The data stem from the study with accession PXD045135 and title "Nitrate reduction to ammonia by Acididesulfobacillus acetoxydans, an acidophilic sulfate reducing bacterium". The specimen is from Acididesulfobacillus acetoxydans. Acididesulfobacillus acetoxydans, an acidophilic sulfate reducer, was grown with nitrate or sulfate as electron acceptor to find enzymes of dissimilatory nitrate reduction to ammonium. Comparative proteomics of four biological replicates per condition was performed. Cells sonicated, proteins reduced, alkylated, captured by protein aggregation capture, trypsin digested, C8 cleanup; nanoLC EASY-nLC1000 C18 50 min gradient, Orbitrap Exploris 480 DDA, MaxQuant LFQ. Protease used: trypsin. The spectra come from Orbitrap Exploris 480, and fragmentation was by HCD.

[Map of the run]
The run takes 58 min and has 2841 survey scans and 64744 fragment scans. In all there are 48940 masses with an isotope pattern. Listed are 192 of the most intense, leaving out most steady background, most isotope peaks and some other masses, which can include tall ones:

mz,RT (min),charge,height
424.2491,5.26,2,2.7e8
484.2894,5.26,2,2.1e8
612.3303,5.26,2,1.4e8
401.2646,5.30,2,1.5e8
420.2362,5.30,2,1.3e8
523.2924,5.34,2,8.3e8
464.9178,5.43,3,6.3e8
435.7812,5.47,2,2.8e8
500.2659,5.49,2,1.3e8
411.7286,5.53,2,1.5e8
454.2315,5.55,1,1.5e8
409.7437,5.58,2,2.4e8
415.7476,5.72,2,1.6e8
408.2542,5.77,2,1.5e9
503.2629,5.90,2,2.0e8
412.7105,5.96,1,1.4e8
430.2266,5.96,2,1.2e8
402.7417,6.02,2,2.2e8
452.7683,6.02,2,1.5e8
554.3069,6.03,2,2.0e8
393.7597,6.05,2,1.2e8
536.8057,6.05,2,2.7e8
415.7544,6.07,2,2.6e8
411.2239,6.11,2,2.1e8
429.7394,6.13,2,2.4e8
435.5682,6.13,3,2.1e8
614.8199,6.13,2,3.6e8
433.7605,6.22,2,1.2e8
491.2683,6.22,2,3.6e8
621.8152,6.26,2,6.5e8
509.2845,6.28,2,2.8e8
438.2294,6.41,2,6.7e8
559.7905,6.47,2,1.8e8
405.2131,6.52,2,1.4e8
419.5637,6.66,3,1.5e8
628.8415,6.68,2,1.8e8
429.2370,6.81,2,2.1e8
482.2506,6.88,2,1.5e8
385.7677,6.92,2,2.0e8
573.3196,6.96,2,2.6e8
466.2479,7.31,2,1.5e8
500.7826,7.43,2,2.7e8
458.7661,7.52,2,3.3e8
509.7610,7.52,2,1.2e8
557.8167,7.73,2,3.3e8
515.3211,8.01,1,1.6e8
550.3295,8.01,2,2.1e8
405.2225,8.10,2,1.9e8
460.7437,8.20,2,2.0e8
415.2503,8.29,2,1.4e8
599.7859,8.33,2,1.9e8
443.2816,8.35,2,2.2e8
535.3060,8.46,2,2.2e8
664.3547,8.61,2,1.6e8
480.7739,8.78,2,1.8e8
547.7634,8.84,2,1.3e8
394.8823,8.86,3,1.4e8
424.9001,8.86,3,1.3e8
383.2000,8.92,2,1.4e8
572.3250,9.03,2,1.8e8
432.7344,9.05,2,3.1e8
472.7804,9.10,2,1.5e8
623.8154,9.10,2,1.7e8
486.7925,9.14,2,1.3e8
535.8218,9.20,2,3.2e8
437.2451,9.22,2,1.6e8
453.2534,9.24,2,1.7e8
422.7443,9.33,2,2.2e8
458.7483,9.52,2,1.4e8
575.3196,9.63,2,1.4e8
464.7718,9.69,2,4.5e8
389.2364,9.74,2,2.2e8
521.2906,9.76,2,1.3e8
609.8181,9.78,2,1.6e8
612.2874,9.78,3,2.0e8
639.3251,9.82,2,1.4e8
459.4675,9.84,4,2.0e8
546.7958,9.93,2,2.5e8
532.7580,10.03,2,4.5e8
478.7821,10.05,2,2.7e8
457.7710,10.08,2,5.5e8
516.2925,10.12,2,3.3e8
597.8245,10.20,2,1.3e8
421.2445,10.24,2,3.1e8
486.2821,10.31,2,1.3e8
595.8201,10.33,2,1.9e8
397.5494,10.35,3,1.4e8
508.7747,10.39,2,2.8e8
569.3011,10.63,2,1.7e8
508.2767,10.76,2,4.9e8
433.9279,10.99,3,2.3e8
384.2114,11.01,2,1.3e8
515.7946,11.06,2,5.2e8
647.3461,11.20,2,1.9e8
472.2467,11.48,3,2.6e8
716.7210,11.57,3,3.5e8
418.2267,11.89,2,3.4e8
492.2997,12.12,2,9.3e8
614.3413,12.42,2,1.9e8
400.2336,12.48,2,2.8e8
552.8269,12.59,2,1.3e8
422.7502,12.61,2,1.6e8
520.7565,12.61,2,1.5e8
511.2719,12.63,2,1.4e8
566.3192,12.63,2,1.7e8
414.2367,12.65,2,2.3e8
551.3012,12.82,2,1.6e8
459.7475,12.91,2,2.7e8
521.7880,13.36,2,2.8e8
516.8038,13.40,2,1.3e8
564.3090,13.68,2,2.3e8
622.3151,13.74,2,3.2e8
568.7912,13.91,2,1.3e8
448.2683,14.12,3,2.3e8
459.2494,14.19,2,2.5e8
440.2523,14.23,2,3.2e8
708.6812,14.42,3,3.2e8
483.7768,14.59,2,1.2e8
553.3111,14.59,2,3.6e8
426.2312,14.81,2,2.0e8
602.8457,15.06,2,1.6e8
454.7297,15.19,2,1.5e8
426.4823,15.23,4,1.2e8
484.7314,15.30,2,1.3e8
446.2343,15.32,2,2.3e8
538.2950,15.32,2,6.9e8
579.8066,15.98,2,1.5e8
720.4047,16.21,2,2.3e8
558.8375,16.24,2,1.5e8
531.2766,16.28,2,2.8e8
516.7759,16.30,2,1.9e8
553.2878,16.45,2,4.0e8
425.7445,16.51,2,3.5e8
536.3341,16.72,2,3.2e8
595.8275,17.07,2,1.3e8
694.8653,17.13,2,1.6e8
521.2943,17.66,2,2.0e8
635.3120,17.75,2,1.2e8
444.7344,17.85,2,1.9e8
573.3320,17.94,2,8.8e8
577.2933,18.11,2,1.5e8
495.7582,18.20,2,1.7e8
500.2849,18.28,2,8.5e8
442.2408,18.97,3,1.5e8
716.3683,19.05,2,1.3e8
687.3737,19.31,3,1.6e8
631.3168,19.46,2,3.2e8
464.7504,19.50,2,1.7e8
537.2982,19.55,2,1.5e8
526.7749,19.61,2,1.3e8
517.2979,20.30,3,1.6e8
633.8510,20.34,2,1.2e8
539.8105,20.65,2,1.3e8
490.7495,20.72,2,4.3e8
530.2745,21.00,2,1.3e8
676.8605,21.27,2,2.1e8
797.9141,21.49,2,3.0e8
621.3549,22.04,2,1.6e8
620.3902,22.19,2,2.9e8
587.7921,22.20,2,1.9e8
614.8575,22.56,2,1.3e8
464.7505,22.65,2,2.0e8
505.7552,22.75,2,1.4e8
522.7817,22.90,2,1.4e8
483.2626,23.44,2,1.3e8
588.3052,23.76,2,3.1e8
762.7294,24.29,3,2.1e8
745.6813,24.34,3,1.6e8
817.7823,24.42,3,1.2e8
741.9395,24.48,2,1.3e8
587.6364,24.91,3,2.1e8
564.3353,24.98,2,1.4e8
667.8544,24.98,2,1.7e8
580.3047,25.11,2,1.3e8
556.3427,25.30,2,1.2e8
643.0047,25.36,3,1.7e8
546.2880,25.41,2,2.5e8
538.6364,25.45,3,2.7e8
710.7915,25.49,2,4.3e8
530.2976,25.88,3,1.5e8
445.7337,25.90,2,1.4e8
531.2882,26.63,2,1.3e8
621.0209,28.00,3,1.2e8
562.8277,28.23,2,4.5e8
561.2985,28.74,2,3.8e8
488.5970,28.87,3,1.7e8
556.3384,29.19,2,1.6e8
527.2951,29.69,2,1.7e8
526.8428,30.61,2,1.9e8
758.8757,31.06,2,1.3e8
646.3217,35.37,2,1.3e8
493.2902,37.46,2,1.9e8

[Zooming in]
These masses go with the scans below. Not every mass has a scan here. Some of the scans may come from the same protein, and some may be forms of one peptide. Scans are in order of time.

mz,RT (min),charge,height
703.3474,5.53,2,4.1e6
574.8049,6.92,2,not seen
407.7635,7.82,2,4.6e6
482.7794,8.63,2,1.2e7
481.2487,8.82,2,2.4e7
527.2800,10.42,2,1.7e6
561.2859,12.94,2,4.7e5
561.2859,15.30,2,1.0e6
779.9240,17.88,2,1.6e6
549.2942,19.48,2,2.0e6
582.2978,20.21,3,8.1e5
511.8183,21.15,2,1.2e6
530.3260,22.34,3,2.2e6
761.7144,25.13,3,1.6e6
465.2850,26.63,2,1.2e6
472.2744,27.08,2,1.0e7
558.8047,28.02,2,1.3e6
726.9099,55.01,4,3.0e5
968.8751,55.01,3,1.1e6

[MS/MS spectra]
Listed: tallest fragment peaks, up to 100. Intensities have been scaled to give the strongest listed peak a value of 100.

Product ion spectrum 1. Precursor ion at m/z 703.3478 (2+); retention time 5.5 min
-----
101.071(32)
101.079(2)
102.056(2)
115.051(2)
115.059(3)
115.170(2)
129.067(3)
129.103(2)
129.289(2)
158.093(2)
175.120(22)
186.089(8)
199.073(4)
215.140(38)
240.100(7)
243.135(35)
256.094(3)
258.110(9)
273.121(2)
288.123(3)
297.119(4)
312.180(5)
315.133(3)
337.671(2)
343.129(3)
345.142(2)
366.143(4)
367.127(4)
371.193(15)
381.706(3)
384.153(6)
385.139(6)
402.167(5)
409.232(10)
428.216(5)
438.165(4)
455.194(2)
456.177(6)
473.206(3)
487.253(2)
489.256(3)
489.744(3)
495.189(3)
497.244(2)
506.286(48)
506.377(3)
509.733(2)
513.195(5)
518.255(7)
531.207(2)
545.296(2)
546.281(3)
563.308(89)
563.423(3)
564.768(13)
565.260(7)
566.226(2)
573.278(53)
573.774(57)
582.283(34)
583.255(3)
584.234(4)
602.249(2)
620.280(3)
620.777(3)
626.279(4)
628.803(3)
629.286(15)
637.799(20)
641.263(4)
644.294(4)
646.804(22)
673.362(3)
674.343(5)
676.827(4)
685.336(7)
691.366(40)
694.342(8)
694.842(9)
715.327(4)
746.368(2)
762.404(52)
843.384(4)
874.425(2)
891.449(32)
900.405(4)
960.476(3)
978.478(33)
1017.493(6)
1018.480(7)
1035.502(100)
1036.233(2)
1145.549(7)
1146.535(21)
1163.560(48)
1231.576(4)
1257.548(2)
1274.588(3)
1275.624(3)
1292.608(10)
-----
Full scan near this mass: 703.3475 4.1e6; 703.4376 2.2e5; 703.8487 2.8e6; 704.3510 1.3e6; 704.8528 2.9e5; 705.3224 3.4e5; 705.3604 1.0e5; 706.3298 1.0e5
Assigned peaks:
  175.120 y1
  312.180 y2
  409.232 y3
  506.286 y4
  563.308 y5
  691.366 y6
  762.404 y7
  381.706 y7 2+
  891.449 y8
  978.478 y9
  489.744 y9 2+
  1035.502 y10
  518.255 y10 2+
  1163.560 y11
  582.283 y11 2+
  1292.608 y12
  646.804 y12 2+
  243.135 b2
  371.193 b3
  428.216 b4
  644.294 b6
  715.327 b7
  843.384 b8
  900.405 b9
  1231.576 b12
  158.093 y1-NH3
  489.256 y4-NH3
  546.281 y5-NH3
  674.343 y6-NH3
  337.671 y6-NH3 2+
  874.425 y8-NH3
  960.476 y9-H2O
  1017.493 y10-H2O
  1018.480 y10-NH3
  1145.549 y11-H2O
  1146.535 y11-NH3
  573.278 y11-H2O 2+
  573.774 y11-NH3 2+
  1274.588 y12-H2O
  637.799 y12-H2O 2+
  497.244 b5-H2O
  626.279 b6-H2O
  215.140 a2
  694.342 parent-H2O 2+
  694.842 parent-NH3 2+
  186.089 internal QG
  240.100 internal EQ-H2O
  258.110 internal EQ
  273.121 internal QGS
  288.123 internal SEA
  297.119 internal EQG-H2O
  315.133 internal EQG
  345.142 internal GSEA
  402.167 internal EQGS
  101.071 Q immonium
  102.056 E immonium
Match: IEQGSEAQGPPHR
Posterior probability: 0.99
Could also be: -

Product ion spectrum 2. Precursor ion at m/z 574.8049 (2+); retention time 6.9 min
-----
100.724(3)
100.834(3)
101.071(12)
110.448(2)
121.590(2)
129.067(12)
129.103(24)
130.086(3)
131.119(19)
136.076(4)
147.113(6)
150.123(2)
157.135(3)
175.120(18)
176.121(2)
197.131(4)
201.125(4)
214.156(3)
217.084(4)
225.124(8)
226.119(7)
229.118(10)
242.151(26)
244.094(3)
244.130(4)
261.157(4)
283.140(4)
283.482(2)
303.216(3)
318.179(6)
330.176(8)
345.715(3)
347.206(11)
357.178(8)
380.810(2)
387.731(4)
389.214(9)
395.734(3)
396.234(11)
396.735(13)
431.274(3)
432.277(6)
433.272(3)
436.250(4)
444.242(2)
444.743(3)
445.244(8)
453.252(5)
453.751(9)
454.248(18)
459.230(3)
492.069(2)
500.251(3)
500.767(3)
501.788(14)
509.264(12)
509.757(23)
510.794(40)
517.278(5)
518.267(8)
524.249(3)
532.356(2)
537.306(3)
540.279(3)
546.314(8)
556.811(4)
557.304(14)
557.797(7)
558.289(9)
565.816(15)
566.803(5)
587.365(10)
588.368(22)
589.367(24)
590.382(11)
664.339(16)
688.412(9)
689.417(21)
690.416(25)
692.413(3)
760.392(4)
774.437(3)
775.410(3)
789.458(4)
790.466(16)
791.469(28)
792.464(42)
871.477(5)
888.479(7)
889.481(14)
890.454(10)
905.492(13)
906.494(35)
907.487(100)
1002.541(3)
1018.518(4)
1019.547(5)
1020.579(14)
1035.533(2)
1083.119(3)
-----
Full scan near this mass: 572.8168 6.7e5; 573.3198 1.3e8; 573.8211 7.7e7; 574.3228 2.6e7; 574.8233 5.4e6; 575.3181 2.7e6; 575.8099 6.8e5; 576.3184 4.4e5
Assigned peaks:
  147.113 y1
  261.157 y2
  318.179 y3
  389.214 y4
  517.278 y5
  664.339 y6
  1035.533 y9
  518.267 y9 2+
  242.151 b2
  357.178 b3
  129.103 y1-H2O
  130.086 y1-NH3
  244.130 y2-NH3
  500.251 y5-NH3
  775.410 y7-NH3
  509.264 y9-H2O 2+
  509.757 y9-NH3 2+
  225.124 b2-NH3
  214.156 a2
  101.071 Q immonium
Match: LQDKFQAGNK
Posterior probability: 0.90
Could also be: -
Probable second peptide in the scan: GALDTTGVQKR (2+, m/z 573.32): b2 129.067, y1 175.120, y2 303.216, y3 431.274, y5 587.365, y6 688.412, y7 789.458

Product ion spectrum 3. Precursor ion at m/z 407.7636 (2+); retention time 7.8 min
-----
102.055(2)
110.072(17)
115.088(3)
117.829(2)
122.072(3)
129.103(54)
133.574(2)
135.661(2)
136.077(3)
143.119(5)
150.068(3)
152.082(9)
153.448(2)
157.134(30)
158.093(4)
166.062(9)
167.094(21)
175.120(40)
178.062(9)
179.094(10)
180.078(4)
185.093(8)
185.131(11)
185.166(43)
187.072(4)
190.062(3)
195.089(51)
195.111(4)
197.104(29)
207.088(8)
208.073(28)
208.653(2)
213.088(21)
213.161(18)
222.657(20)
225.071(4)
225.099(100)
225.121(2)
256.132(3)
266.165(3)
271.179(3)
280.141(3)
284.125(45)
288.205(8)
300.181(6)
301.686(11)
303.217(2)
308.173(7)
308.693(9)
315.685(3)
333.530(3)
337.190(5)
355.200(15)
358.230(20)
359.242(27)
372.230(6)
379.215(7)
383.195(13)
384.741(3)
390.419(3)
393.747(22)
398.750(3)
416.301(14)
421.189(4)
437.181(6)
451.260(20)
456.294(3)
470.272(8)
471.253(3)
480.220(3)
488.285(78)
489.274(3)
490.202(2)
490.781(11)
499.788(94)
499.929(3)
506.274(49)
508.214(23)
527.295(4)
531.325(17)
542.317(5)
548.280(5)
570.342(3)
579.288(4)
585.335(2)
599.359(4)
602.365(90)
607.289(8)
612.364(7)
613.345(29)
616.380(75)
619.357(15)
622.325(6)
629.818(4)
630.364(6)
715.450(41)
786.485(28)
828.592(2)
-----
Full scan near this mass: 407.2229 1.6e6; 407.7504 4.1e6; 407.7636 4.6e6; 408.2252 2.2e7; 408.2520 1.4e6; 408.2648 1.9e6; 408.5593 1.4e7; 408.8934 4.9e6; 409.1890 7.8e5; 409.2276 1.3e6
Assigned peaks:
  175.120 y1
  303.217 y2
  416.301 y3
  531.325 y4
  266.165 y4 2+
  602.365 y5
  301.686 y5 2+
  715.450 y6
  358.230 y6 2+
  213.161 b2
  158.093 y1-NH3
  585.335 y5-NH3
  185.166 a2
Match: VLADIKR
Posterior probability: 0.90
Could also be: -
Probable second peptide in the scan: SHPDAVKEALR (3+, m/z 408.23): b2 225.099, y2 288.205, y3 359.242, b4 437.181, y4 488.285, b5 508.214, b6 607.289, y5 616.380, y7 786.485

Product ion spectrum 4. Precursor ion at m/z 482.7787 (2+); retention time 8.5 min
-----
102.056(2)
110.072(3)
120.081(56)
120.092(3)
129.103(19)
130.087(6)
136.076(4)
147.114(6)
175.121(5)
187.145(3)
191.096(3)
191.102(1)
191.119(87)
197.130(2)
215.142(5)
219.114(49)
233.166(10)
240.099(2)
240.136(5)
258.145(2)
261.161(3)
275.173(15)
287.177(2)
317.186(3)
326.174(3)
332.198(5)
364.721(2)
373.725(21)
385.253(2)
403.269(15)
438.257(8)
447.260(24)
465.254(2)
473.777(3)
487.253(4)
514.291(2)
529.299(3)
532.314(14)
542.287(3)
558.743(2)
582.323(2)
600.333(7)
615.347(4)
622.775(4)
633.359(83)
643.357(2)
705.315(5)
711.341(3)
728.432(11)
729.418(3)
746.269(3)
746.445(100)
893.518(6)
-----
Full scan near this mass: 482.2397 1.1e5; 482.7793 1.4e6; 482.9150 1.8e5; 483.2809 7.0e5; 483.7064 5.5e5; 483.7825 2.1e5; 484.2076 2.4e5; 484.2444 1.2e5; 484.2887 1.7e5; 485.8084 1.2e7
Assigned peaks:
  147.114 y1
  275.173 y3
  403.269 y4
  532.314 y5
  633.359 y6
  317.186 y6 2+
  746.445 y7
  373.725 y7 2+
  893.518 y8
  447.260 y8 2+
  219.114 b2
  332.198 b3
  129.103 y1-H2O
  130.087 y1-NH3
  258.145 y3-NH3
  615.347 y6-H2O
  728.432 y7-H2O
  729.418 y7-NH3
  364.721 y7-H2O 2+
  438.257 y8-H2O 2+
  191.119 a2
  473.777 parent-H2O 2+
  187.145 internal LT-CO
  197.130 internal LT-H2O
  215.142 internal LT
  233.166 internal FL-CO
  261.161 internal FL
  102.056 E immonium
  120.081 F immonium
Match: AFLTEKGAK
Posterior probability: 0.99
Could also be: -

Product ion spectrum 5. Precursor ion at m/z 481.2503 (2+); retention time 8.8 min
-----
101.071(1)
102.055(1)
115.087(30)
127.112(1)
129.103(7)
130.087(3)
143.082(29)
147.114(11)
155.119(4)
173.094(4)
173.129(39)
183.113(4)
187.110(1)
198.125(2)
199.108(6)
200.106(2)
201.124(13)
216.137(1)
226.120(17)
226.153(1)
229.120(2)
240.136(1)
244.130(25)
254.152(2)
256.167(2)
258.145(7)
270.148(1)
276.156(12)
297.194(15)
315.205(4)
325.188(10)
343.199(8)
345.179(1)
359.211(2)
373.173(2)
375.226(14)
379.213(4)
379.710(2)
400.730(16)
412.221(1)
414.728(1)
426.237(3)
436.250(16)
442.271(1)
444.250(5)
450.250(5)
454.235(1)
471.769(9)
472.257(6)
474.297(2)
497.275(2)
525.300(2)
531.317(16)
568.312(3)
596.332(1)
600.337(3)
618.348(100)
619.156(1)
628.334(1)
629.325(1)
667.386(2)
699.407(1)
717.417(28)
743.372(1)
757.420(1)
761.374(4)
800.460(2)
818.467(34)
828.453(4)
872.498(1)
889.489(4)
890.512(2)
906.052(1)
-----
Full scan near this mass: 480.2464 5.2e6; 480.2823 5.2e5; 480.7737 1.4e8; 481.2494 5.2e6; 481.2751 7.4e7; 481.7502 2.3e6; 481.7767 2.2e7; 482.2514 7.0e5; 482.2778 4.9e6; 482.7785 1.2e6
Assigned peaks:
  147.114 y1
  276.156 y2
  761.374 y6
  201.124 b2
  129.103 y1-H2O
  130.087 y1-NH3
  258.145 y2-H2O
  629.325 y5-H2O
  743.372 y6-H2O
  183.113 b2-H2O
  173.129 a2
  102.055 E immonium
Match: VTNEEIEK
Posterior probability: 0.40
Could also be: -
Probable second peptide in the scan: AATVSGVVEK (2+, m/z 480.77): b2 143.082, b3 244.130, b4 343.199, y3 375.226, y5 531.317, y6 618.348, y7 717.417, y8 818.467

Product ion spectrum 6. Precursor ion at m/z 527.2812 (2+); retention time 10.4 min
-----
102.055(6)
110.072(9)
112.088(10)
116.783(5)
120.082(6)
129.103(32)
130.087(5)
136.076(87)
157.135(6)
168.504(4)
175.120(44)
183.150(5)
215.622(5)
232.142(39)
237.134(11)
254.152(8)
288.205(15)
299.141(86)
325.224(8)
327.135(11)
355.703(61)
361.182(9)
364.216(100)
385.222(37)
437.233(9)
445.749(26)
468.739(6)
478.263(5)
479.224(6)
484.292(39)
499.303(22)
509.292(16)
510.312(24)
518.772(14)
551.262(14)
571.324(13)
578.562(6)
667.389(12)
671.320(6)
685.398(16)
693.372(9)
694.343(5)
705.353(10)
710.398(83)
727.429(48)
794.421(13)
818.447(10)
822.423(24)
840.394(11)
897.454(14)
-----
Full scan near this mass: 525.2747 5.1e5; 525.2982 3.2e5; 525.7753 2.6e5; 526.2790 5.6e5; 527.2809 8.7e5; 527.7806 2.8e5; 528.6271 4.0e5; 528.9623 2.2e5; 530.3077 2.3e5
Assigned peaks:
  175.120 y1
  232.142 y2
  361.182 y3
  727.429 y6
  364.216 y6 2+
  445.749 y7 2+
  327.135 b2
  693.372 b5
  822.423 b6
  710.398 y6-NH3
  355.703 y6-NH3 2+
  437.233 y7-NH3 2+
  299.141 a2
  794.421 a6
  518.772 parent-NH3 2+
  102.055 E immonium
  112.088 R-NH3 immonium
  136.076 Y immonium
Match: YYPLREGR
Posterior probability: 0.98
Could also be: -

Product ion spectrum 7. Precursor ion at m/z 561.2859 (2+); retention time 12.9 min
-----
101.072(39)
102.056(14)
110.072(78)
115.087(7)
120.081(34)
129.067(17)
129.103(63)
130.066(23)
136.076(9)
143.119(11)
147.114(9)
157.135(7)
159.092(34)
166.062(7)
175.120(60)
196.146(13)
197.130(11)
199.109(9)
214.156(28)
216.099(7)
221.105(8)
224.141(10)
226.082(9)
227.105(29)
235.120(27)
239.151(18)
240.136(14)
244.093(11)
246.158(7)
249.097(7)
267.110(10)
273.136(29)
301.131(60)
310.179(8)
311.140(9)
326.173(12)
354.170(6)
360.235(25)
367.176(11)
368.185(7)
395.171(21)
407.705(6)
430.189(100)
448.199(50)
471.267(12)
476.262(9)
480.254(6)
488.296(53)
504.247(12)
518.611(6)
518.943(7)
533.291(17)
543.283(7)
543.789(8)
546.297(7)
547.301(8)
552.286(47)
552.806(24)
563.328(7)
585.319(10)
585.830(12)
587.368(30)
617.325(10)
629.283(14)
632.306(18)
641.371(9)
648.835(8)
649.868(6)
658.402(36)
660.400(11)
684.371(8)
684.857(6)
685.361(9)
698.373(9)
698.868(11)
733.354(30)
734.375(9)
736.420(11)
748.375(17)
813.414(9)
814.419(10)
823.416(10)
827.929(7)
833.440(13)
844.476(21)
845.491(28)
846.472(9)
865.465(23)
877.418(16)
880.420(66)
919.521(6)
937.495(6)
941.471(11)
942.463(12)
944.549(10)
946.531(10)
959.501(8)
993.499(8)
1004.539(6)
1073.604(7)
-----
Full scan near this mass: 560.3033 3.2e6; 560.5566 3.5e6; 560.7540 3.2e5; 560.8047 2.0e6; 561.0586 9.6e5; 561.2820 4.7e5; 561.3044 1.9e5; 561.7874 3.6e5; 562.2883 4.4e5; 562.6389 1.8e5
Assigned peaks:
  175.120 y1
  246.158 y2
  504.247 y4
  632.306 y5
  733.354 y6
  367.176 y6 2+
  880.420 y7
  993.499 y8
  224.141 b2-H2O
  101.072 a1
  214.156 a2
  552.286 parent-H2O 2+
  102.056 E immonium
  120.081 F immonium
Match: QIFTQEEAR
Posterior probability: 0.99
Could also be: -
Probable second peptide in the scan: GAEHPHLAQKPEVWAVQGKR (4+, m/z 560.31): b2 129.067, y3 360.235, b4 395.171, y4 488.296, y5 587.368, b6 629.283, y6 658.402, b9 941.471

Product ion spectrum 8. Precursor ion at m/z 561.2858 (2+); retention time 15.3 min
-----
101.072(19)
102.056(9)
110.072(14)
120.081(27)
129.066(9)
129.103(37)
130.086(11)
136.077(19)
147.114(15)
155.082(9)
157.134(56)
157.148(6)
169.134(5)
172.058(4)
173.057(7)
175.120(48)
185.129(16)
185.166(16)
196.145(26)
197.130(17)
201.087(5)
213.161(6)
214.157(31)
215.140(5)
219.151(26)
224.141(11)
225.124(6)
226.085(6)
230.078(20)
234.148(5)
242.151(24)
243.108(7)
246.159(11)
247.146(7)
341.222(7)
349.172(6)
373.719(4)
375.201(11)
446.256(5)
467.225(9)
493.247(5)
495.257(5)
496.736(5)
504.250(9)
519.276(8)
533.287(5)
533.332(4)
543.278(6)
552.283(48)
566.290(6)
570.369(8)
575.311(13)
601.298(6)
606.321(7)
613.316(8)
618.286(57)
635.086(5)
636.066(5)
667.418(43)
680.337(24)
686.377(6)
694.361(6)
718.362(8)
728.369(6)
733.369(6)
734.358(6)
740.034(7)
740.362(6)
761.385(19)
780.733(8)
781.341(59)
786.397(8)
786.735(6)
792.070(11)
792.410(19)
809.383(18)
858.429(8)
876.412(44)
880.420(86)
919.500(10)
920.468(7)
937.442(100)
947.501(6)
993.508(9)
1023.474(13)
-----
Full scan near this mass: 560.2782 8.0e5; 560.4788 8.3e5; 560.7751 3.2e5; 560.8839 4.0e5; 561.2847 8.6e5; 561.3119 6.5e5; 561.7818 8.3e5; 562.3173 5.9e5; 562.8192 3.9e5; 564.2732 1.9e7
Same precursor as scan 7, but 2 min later. The peaks in common include scan 7's y1, y2, y4, y7 and y8.
Assigned peaks:
  175.120 y1
  246.159 y2
  375.201 y3
  504.250 y4
  880.420 y7
  993.508 y8
  242.151 b2
  876.412 b7
  224.141 b2-H2O
  225.124 b2-NH3
  601.298 b5-NH3
  101.072 a1
  214.157 a2
  552.283 parent-H2O 2+
  102.056 E immonium
  120.081 F immonium
Match: QIFTQEEAR
Posterior probability: 0.99
Could also be: -

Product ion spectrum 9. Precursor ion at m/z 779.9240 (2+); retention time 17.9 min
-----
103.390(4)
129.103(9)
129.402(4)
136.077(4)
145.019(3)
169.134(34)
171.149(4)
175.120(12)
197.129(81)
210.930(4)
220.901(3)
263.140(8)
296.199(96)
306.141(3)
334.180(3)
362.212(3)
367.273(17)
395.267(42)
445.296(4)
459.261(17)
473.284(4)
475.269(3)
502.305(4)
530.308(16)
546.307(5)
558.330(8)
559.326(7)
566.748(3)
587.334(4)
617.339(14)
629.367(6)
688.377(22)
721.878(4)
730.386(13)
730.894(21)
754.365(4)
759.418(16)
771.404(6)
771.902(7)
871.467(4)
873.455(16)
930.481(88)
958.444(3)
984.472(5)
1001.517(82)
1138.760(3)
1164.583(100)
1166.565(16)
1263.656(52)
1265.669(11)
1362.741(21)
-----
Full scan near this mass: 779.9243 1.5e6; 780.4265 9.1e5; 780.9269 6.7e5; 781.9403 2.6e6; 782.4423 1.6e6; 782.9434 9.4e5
Assigned peaks:
  175.120 y1
  475.269 y4
  546.307 y5
  617.339 y6
  688.377 y7
  759.418 y8
  873.455 y9
  930.481 y10
  1001.517 y11
  1164.583 y12
  1263.656 y13
  730.386 y15 2+
  197.129 b2
  296.199 b3
  395.267 b4
  558.330 b5
  629.367 b6
  871.467 b9
  721.878 y15-NH3 2+
  169.134 a2
  367.273 a4
  771.404 parent-NH3 2+
  263.140 internal VY
  334.180 internal VYA
  362.212 internal VVY
  459.261 internal PVVY
  136.077 Y immonium
  730.894 y15 2+ iso1
  771.902 parent-NH3 2+ iso1
Match: VPVVYAGNAAAANSVR
Posterior probability: 0.99
Could also be: -

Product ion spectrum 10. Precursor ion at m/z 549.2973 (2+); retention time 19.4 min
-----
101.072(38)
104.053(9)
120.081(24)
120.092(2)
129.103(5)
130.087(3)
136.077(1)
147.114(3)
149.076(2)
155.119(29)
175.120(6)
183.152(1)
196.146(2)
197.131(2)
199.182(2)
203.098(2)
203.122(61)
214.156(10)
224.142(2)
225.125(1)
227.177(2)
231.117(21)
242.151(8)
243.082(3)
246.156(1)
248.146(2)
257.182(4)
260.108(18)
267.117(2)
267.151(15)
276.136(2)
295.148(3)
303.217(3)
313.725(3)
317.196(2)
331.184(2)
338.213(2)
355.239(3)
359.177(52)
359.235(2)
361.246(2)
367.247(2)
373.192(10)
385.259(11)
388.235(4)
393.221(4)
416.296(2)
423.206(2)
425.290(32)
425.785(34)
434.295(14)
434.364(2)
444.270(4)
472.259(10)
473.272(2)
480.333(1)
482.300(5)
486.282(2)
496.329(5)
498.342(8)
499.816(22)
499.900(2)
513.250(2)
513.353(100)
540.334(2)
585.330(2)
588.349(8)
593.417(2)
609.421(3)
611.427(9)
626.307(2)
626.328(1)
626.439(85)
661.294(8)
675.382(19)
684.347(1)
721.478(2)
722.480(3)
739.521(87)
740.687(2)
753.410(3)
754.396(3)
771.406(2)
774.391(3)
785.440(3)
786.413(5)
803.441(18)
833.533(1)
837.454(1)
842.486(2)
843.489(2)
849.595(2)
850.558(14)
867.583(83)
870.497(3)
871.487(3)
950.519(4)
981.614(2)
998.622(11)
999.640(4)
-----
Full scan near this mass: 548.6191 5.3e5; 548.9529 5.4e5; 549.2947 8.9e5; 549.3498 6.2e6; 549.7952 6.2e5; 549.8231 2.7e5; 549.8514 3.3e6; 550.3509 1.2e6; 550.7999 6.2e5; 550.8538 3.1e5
Assigned peaks:
  175.120 y1
  246.156 y2
  317.196 y3
  388.235 y4
  588.349 y6
  675.382 y7
  803.441 y8
  950.519 y9
  295.148 b2
  423.206 b3
  785.440 y8-H2O
  786.413 y8-NH3
  393.221 y8-H2O 2+
  267.151 a2
  101.072 Q immonium
  120.081 F immonium
Match: FFQSSLAAAR
Posterior probability: 0.90
Could also be: -
Probable second peptide in the scan: VMQILPIRK (2+, m/z 549.35): y1 147.114, b2 231.117, y2 303.217, b3 359.177, b4 472.259, y4 513.353, y5 626.439, y6 739.521, y7 867.583, y8 998.622

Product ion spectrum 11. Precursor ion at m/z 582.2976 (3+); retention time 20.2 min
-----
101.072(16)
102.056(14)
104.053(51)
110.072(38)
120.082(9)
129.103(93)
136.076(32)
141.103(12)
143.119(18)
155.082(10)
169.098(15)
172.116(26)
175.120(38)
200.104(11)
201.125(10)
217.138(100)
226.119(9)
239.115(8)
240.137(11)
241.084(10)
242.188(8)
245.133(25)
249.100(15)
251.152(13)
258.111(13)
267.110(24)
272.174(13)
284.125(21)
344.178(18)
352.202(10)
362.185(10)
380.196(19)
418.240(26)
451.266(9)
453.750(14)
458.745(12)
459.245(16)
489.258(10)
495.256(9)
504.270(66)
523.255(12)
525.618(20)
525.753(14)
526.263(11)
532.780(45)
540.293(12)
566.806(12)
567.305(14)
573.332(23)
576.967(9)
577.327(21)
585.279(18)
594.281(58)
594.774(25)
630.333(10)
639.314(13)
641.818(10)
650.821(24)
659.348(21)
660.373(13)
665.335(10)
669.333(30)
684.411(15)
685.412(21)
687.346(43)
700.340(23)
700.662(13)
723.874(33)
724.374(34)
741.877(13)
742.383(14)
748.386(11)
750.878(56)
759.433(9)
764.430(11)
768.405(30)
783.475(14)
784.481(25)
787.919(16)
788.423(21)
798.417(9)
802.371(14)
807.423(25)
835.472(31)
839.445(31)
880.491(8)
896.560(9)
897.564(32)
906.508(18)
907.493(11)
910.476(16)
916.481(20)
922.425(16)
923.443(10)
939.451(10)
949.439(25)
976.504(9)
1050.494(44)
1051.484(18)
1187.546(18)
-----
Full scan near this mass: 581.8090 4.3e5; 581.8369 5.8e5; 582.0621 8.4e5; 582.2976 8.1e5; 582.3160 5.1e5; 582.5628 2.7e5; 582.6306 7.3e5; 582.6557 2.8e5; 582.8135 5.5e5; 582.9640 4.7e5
Assigned peaks:
  175.120 y1
  418.240 y3
  630.333 y5
  687.346 y6
  344.178 y6 2+
  802.371 y7
  949.439 y8
  1050.494 y9
  525.753 y9 2+
  1187.546 y10
  594.281 y10 2+
  650.821 y11 2+
  750.878 y13 2+
  807.423 y14 2+
  245.133 b2
  669.333 y6-H2O
  585.279 y10-H2O 2+
  641.818 y11-H2O 2+
  741.877 y13-H2O 2+
  798.417 y14-H2O 2+
  217.138 a2
  451.266 internal TVIH
  104.053 M immonium
  110.072 H immonium
  120.082 F immonium
  742.383 y13-H2O 2+ iso1
Match: MLTVIHTFDGPDKDR
Posterior probability: 0.99
Could also be: -
Probable second peptide in the scan: TLHPHAFTAVGYIPAGNPAHPR (4+, m/z 581.81): y2 272.174, b3 352.202, y5 577.327, y7 748.386, y9 916.481, b9 976.504

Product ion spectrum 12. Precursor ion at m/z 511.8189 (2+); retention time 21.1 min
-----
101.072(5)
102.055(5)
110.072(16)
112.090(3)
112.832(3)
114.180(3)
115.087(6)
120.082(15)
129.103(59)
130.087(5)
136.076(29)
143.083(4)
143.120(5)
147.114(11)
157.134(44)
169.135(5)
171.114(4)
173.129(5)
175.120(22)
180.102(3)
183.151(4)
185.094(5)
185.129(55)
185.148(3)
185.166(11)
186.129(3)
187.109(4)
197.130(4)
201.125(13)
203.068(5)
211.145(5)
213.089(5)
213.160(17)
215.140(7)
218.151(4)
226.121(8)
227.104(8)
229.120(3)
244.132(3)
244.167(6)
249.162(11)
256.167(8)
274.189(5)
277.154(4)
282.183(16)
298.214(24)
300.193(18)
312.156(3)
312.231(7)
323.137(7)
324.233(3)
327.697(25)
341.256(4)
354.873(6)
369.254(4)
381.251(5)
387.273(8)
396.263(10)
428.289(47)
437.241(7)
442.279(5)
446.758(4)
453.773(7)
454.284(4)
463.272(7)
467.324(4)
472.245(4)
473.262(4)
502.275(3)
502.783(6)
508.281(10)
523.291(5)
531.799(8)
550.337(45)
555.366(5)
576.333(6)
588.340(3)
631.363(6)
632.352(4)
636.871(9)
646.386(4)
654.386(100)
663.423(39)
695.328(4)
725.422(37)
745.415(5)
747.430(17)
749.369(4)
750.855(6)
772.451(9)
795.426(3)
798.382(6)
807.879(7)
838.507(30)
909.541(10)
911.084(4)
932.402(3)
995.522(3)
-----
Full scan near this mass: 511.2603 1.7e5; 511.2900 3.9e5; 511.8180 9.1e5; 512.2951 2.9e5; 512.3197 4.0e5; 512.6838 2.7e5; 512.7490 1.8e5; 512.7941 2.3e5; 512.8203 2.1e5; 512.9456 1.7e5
Assigned peaks:
  147.114 y1
  218.151 y2
  428.289 y4
  654.386 y6
  327.697 y6 2+
  725.422 y7
  838.507 y8
  909.541 y9
  185.129 b2
  298.214 b3
  369.254 b4
  129.103 y1-H2O
  130.087 y1-NH3
  201.125 y2-NH3
  446.758 y9-NH3 2+
  157.134 a2
  341.256 a4
  256.167 internal ALA
  282.183 internal LAP
  437.241 internal PEPL
  508.281 internal PEPLA
  102.055 E immonium
Match: LALAPEPLAK
Posterior probability: 0.99
Could also be: -

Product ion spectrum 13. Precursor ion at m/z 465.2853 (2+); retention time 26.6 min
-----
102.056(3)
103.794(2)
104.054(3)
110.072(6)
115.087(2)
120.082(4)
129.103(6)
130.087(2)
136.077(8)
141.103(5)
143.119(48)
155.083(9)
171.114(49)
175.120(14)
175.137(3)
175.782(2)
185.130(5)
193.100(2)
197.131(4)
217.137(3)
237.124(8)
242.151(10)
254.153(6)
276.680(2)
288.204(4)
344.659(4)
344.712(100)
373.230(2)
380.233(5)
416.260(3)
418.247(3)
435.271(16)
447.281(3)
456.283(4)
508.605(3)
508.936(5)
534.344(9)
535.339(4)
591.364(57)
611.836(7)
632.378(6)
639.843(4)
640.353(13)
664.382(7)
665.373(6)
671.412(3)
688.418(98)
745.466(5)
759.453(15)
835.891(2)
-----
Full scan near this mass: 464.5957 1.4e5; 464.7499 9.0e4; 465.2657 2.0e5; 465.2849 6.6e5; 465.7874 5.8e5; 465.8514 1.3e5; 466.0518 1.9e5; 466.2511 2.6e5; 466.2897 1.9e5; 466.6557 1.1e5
Assigned peaks:
  175.120 y1
  288.204 y2
  435.271 y3
  534.344 y4
  591.364 y5
  688.418 y6
  344.712 y6 2+
  759.453 y7
  380.233 y7 2+
  171.114 b2
  242.151 b3
  418.247 y3-NH3
  143.119 a2
  456.283 parent-H2O 2+
  155.083 internal PG
  185.130 internal LA
  254.153 internal PGV
  120.082 F immonium
Match: GLAPGVFLR
Posterior probability: 0.99
Could also be: -

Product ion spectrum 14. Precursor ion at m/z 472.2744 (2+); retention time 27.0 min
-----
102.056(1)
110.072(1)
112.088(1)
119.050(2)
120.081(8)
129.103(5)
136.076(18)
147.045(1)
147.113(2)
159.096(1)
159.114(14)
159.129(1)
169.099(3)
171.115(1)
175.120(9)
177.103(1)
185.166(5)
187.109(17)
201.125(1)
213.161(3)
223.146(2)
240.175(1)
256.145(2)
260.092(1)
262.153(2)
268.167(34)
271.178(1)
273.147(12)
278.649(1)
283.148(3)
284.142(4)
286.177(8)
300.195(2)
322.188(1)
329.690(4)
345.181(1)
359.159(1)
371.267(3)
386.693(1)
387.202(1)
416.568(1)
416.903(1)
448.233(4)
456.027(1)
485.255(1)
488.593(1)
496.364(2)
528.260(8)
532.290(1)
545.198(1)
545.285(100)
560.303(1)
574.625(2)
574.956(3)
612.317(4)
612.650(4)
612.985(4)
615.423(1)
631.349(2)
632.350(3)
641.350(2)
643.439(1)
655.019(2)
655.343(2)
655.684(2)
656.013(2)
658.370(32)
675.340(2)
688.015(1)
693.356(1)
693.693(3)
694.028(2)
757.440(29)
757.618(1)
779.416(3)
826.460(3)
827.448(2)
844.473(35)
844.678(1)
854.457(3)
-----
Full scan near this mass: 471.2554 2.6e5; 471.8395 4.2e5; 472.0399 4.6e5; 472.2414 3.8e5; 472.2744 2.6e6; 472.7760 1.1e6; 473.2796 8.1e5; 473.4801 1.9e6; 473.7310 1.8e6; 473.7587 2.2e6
Assigned peaks:
  175.120 y1
  262.153 y2
  448.233 y3
  545.285 y4
  273.147 y4 2+
  658.370 y5
  329.690 y5 2+
  757.440 y6
  844.473 y7
  187.109 b2
  286.177 b3
  528.260 y4-NH3
  641.350 y5-NH3
  826.460 y7-H2O
  827.448 y7-NH3
  169.099 b2-H2O
  268.167 b3-H2O
  159.114 a2
  185.166 internal VL-CO
  213.161 internal VL
  256.145 internal PW-CO
  284.142 internal PW
  300.195 internal SVL
  112.088 R-NH3 immonium
Match: VSVLPWSR
Posterior probability: 0.99
Could also be: -

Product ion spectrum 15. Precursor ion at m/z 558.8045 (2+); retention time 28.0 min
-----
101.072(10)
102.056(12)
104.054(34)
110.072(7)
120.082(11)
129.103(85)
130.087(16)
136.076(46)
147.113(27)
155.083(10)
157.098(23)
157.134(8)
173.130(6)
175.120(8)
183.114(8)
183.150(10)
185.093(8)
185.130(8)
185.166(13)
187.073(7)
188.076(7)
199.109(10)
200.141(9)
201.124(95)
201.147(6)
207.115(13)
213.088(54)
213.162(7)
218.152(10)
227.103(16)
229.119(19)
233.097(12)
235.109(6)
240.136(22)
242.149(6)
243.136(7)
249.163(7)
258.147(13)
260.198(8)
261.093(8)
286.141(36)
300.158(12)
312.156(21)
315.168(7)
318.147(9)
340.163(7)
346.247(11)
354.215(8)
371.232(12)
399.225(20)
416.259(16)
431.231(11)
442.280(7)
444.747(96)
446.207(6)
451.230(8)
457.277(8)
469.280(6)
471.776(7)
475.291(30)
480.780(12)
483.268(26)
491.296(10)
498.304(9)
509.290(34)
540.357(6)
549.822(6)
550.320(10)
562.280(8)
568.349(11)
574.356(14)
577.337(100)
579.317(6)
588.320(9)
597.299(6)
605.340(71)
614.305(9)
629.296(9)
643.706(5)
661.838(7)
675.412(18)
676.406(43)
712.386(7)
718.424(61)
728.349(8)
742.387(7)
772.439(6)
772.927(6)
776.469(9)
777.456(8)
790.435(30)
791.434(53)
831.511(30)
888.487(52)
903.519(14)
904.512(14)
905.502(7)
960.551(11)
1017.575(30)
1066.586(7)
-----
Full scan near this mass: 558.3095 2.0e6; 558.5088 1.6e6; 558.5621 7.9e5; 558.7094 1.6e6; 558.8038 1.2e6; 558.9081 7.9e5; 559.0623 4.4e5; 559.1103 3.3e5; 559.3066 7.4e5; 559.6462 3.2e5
Assigned peaks:
  147.113 y1
  260.198 y2
  577.337 y5
  676.406 y6
  791.434 y7
  888.487 y8
  444.747 y8 2+
  229.119 b2
  129.103 y1-H2O
  130.087 y1-NH3
  201.124 a2
  312.156 internal PDV
  318.147 internal PGY
  431.231 internal PGYL
  629.296 internal PDVPGY
  136.076 Y immonium
Match: DLPDVPGYLK
Posterior probability: 0.99
Could also be: -

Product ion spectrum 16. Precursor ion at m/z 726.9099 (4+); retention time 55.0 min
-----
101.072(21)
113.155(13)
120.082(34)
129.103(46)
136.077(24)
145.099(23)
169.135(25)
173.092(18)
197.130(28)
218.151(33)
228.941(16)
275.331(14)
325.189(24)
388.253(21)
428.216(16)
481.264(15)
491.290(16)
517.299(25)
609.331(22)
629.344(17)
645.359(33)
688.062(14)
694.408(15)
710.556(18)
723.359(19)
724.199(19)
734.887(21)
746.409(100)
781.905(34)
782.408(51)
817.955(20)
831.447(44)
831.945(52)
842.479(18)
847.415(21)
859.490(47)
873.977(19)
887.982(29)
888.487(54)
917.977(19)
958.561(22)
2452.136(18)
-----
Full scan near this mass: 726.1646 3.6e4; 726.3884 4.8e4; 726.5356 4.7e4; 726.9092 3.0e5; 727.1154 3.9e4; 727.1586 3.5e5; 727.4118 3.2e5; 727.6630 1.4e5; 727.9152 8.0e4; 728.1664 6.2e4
Assigned peaks:
  218.151 y2
  388.253 y4
  517.299 y5
  645.359 y6
  746.409 y7
  859.490 y8
  958.561 y9
  173.092 b2
  129.103 y1-H2O
  145.099 a2
  325.189 internal PVQ
  428.216 internal QEAV
  101.072 Q immonium
  120.082 F immonium
Match: ATPVQGLNVFDILNHDVLVLTQEAVAK
Posterior probability: 0.90
Could also be: -

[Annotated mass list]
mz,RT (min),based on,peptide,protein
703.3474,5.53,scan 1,IEQGSEAQGPPHR,UPF0272 protein DICTH 1434 (A0A8S0XXN3)
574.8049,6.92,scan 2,LQDKFQAGNK,Alcohol dehydrogenase GroES-like domain protein (A0A8S0X4K0)
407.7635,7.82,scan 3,VLADIKR,Antibiotic biosynthesis monooxygenase (A0A8S0WFM0)
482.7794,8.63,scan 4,AFLTEKGAK,Pyruvate kinase (A0A8S0XCV2)
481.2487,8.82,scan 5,VTNEEIEK (only a guess),"HTH-type transcriptional repressor CytR (A0A8S0W9J0), if the peptide is right"
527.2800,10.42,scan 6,YYPLREGR,"4Fe-4S ferredoxin-type, iron-sulphur binding domain protein (A0A8S0WQF6)"
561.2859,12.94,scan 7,QIFTQEEAR,Alcohol dehydrogenase GroES-like domain protein (A0A8S0X4K0)
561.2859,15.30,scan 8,QIFTQEEAR,Alcohol dehydrogenase GroES-like domain protein (A0A8S0X4K0)
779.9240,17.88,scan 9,VPVVYAGNAAAANSVR,Protein MutL (A0A8S0W6W6)
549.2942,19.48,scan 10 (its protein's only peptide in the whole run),FFQSSLAAAR,Transcriptional regulator PadR-like family (A0A8S0XUR5) (rests on one peptide)
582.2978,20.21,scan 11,MLTVIHTFDGPDKDR,Antibiotic biosynthesis monooxygenase (A0A8S0WFM0)
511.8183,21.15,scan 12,LALAPEPLAK,Protein MutL (A0A8S0W6W6)
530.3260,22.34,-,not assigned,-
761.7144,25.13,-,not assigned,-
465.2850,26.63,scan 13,GLAPGVFLR,"4Fe-4S ferredoxin-type, iron-sulphur binding domain protein (A0A8S0WQF6)"
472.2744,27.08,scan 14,VSVLPWSR,UPF0272 protein DICTH 1434 (A0A8S0XXN3)
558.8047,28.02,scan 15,DLPDVPGYLK,Alcohol dehydrogenase GroES-like domain protein (A0A8S0X4K0)
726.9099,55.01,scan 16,ATPVQGLNVFDILNHDVLVLTQEAVAK,rplD
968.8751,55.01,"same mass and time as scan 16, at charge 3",ATPVQGLNVFDILNHDVLVLTQEAVAK,rplD

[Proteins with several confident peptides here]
- Scans 1 and 14: 2 peptides of UPF0272 protein DICTH 1434 (DEACI_2547, A0A8S0XXN3). These scans cover residues 64-76 and 151-158 of its 241 residues.
- Scans 2, 7, 8 and 15: 3 peptides of Alcohol dehydrogenase GroES-like domain protein (DEACI_1493, A0A8S0X4K0). These scans cover residues 81-90, 221-229 and 242-251 of its 418 residues.
- Scans 3 and 11: 2 peptides of Antibiotic biosynthesis monooxygenase (DEACI_1825, A0A8S0WFM0). These scans cover residues 1-22 of its 87 residues.
- Scans 6 and 13: 2 peptides of 4Fe-4S ferredoxin-type, iron-sulphur binding domain protein (DEACI_1720, A0A8S0WQF6). These scans cover residues 28-36 and 175-182 of its 200 residues.
- Scans 9 and 12: 2 peptides of Protein MutL (DEACI_0851, A0A8S0W6W6). These scans cover residues 167-182 and 285-294 of its 456 residues.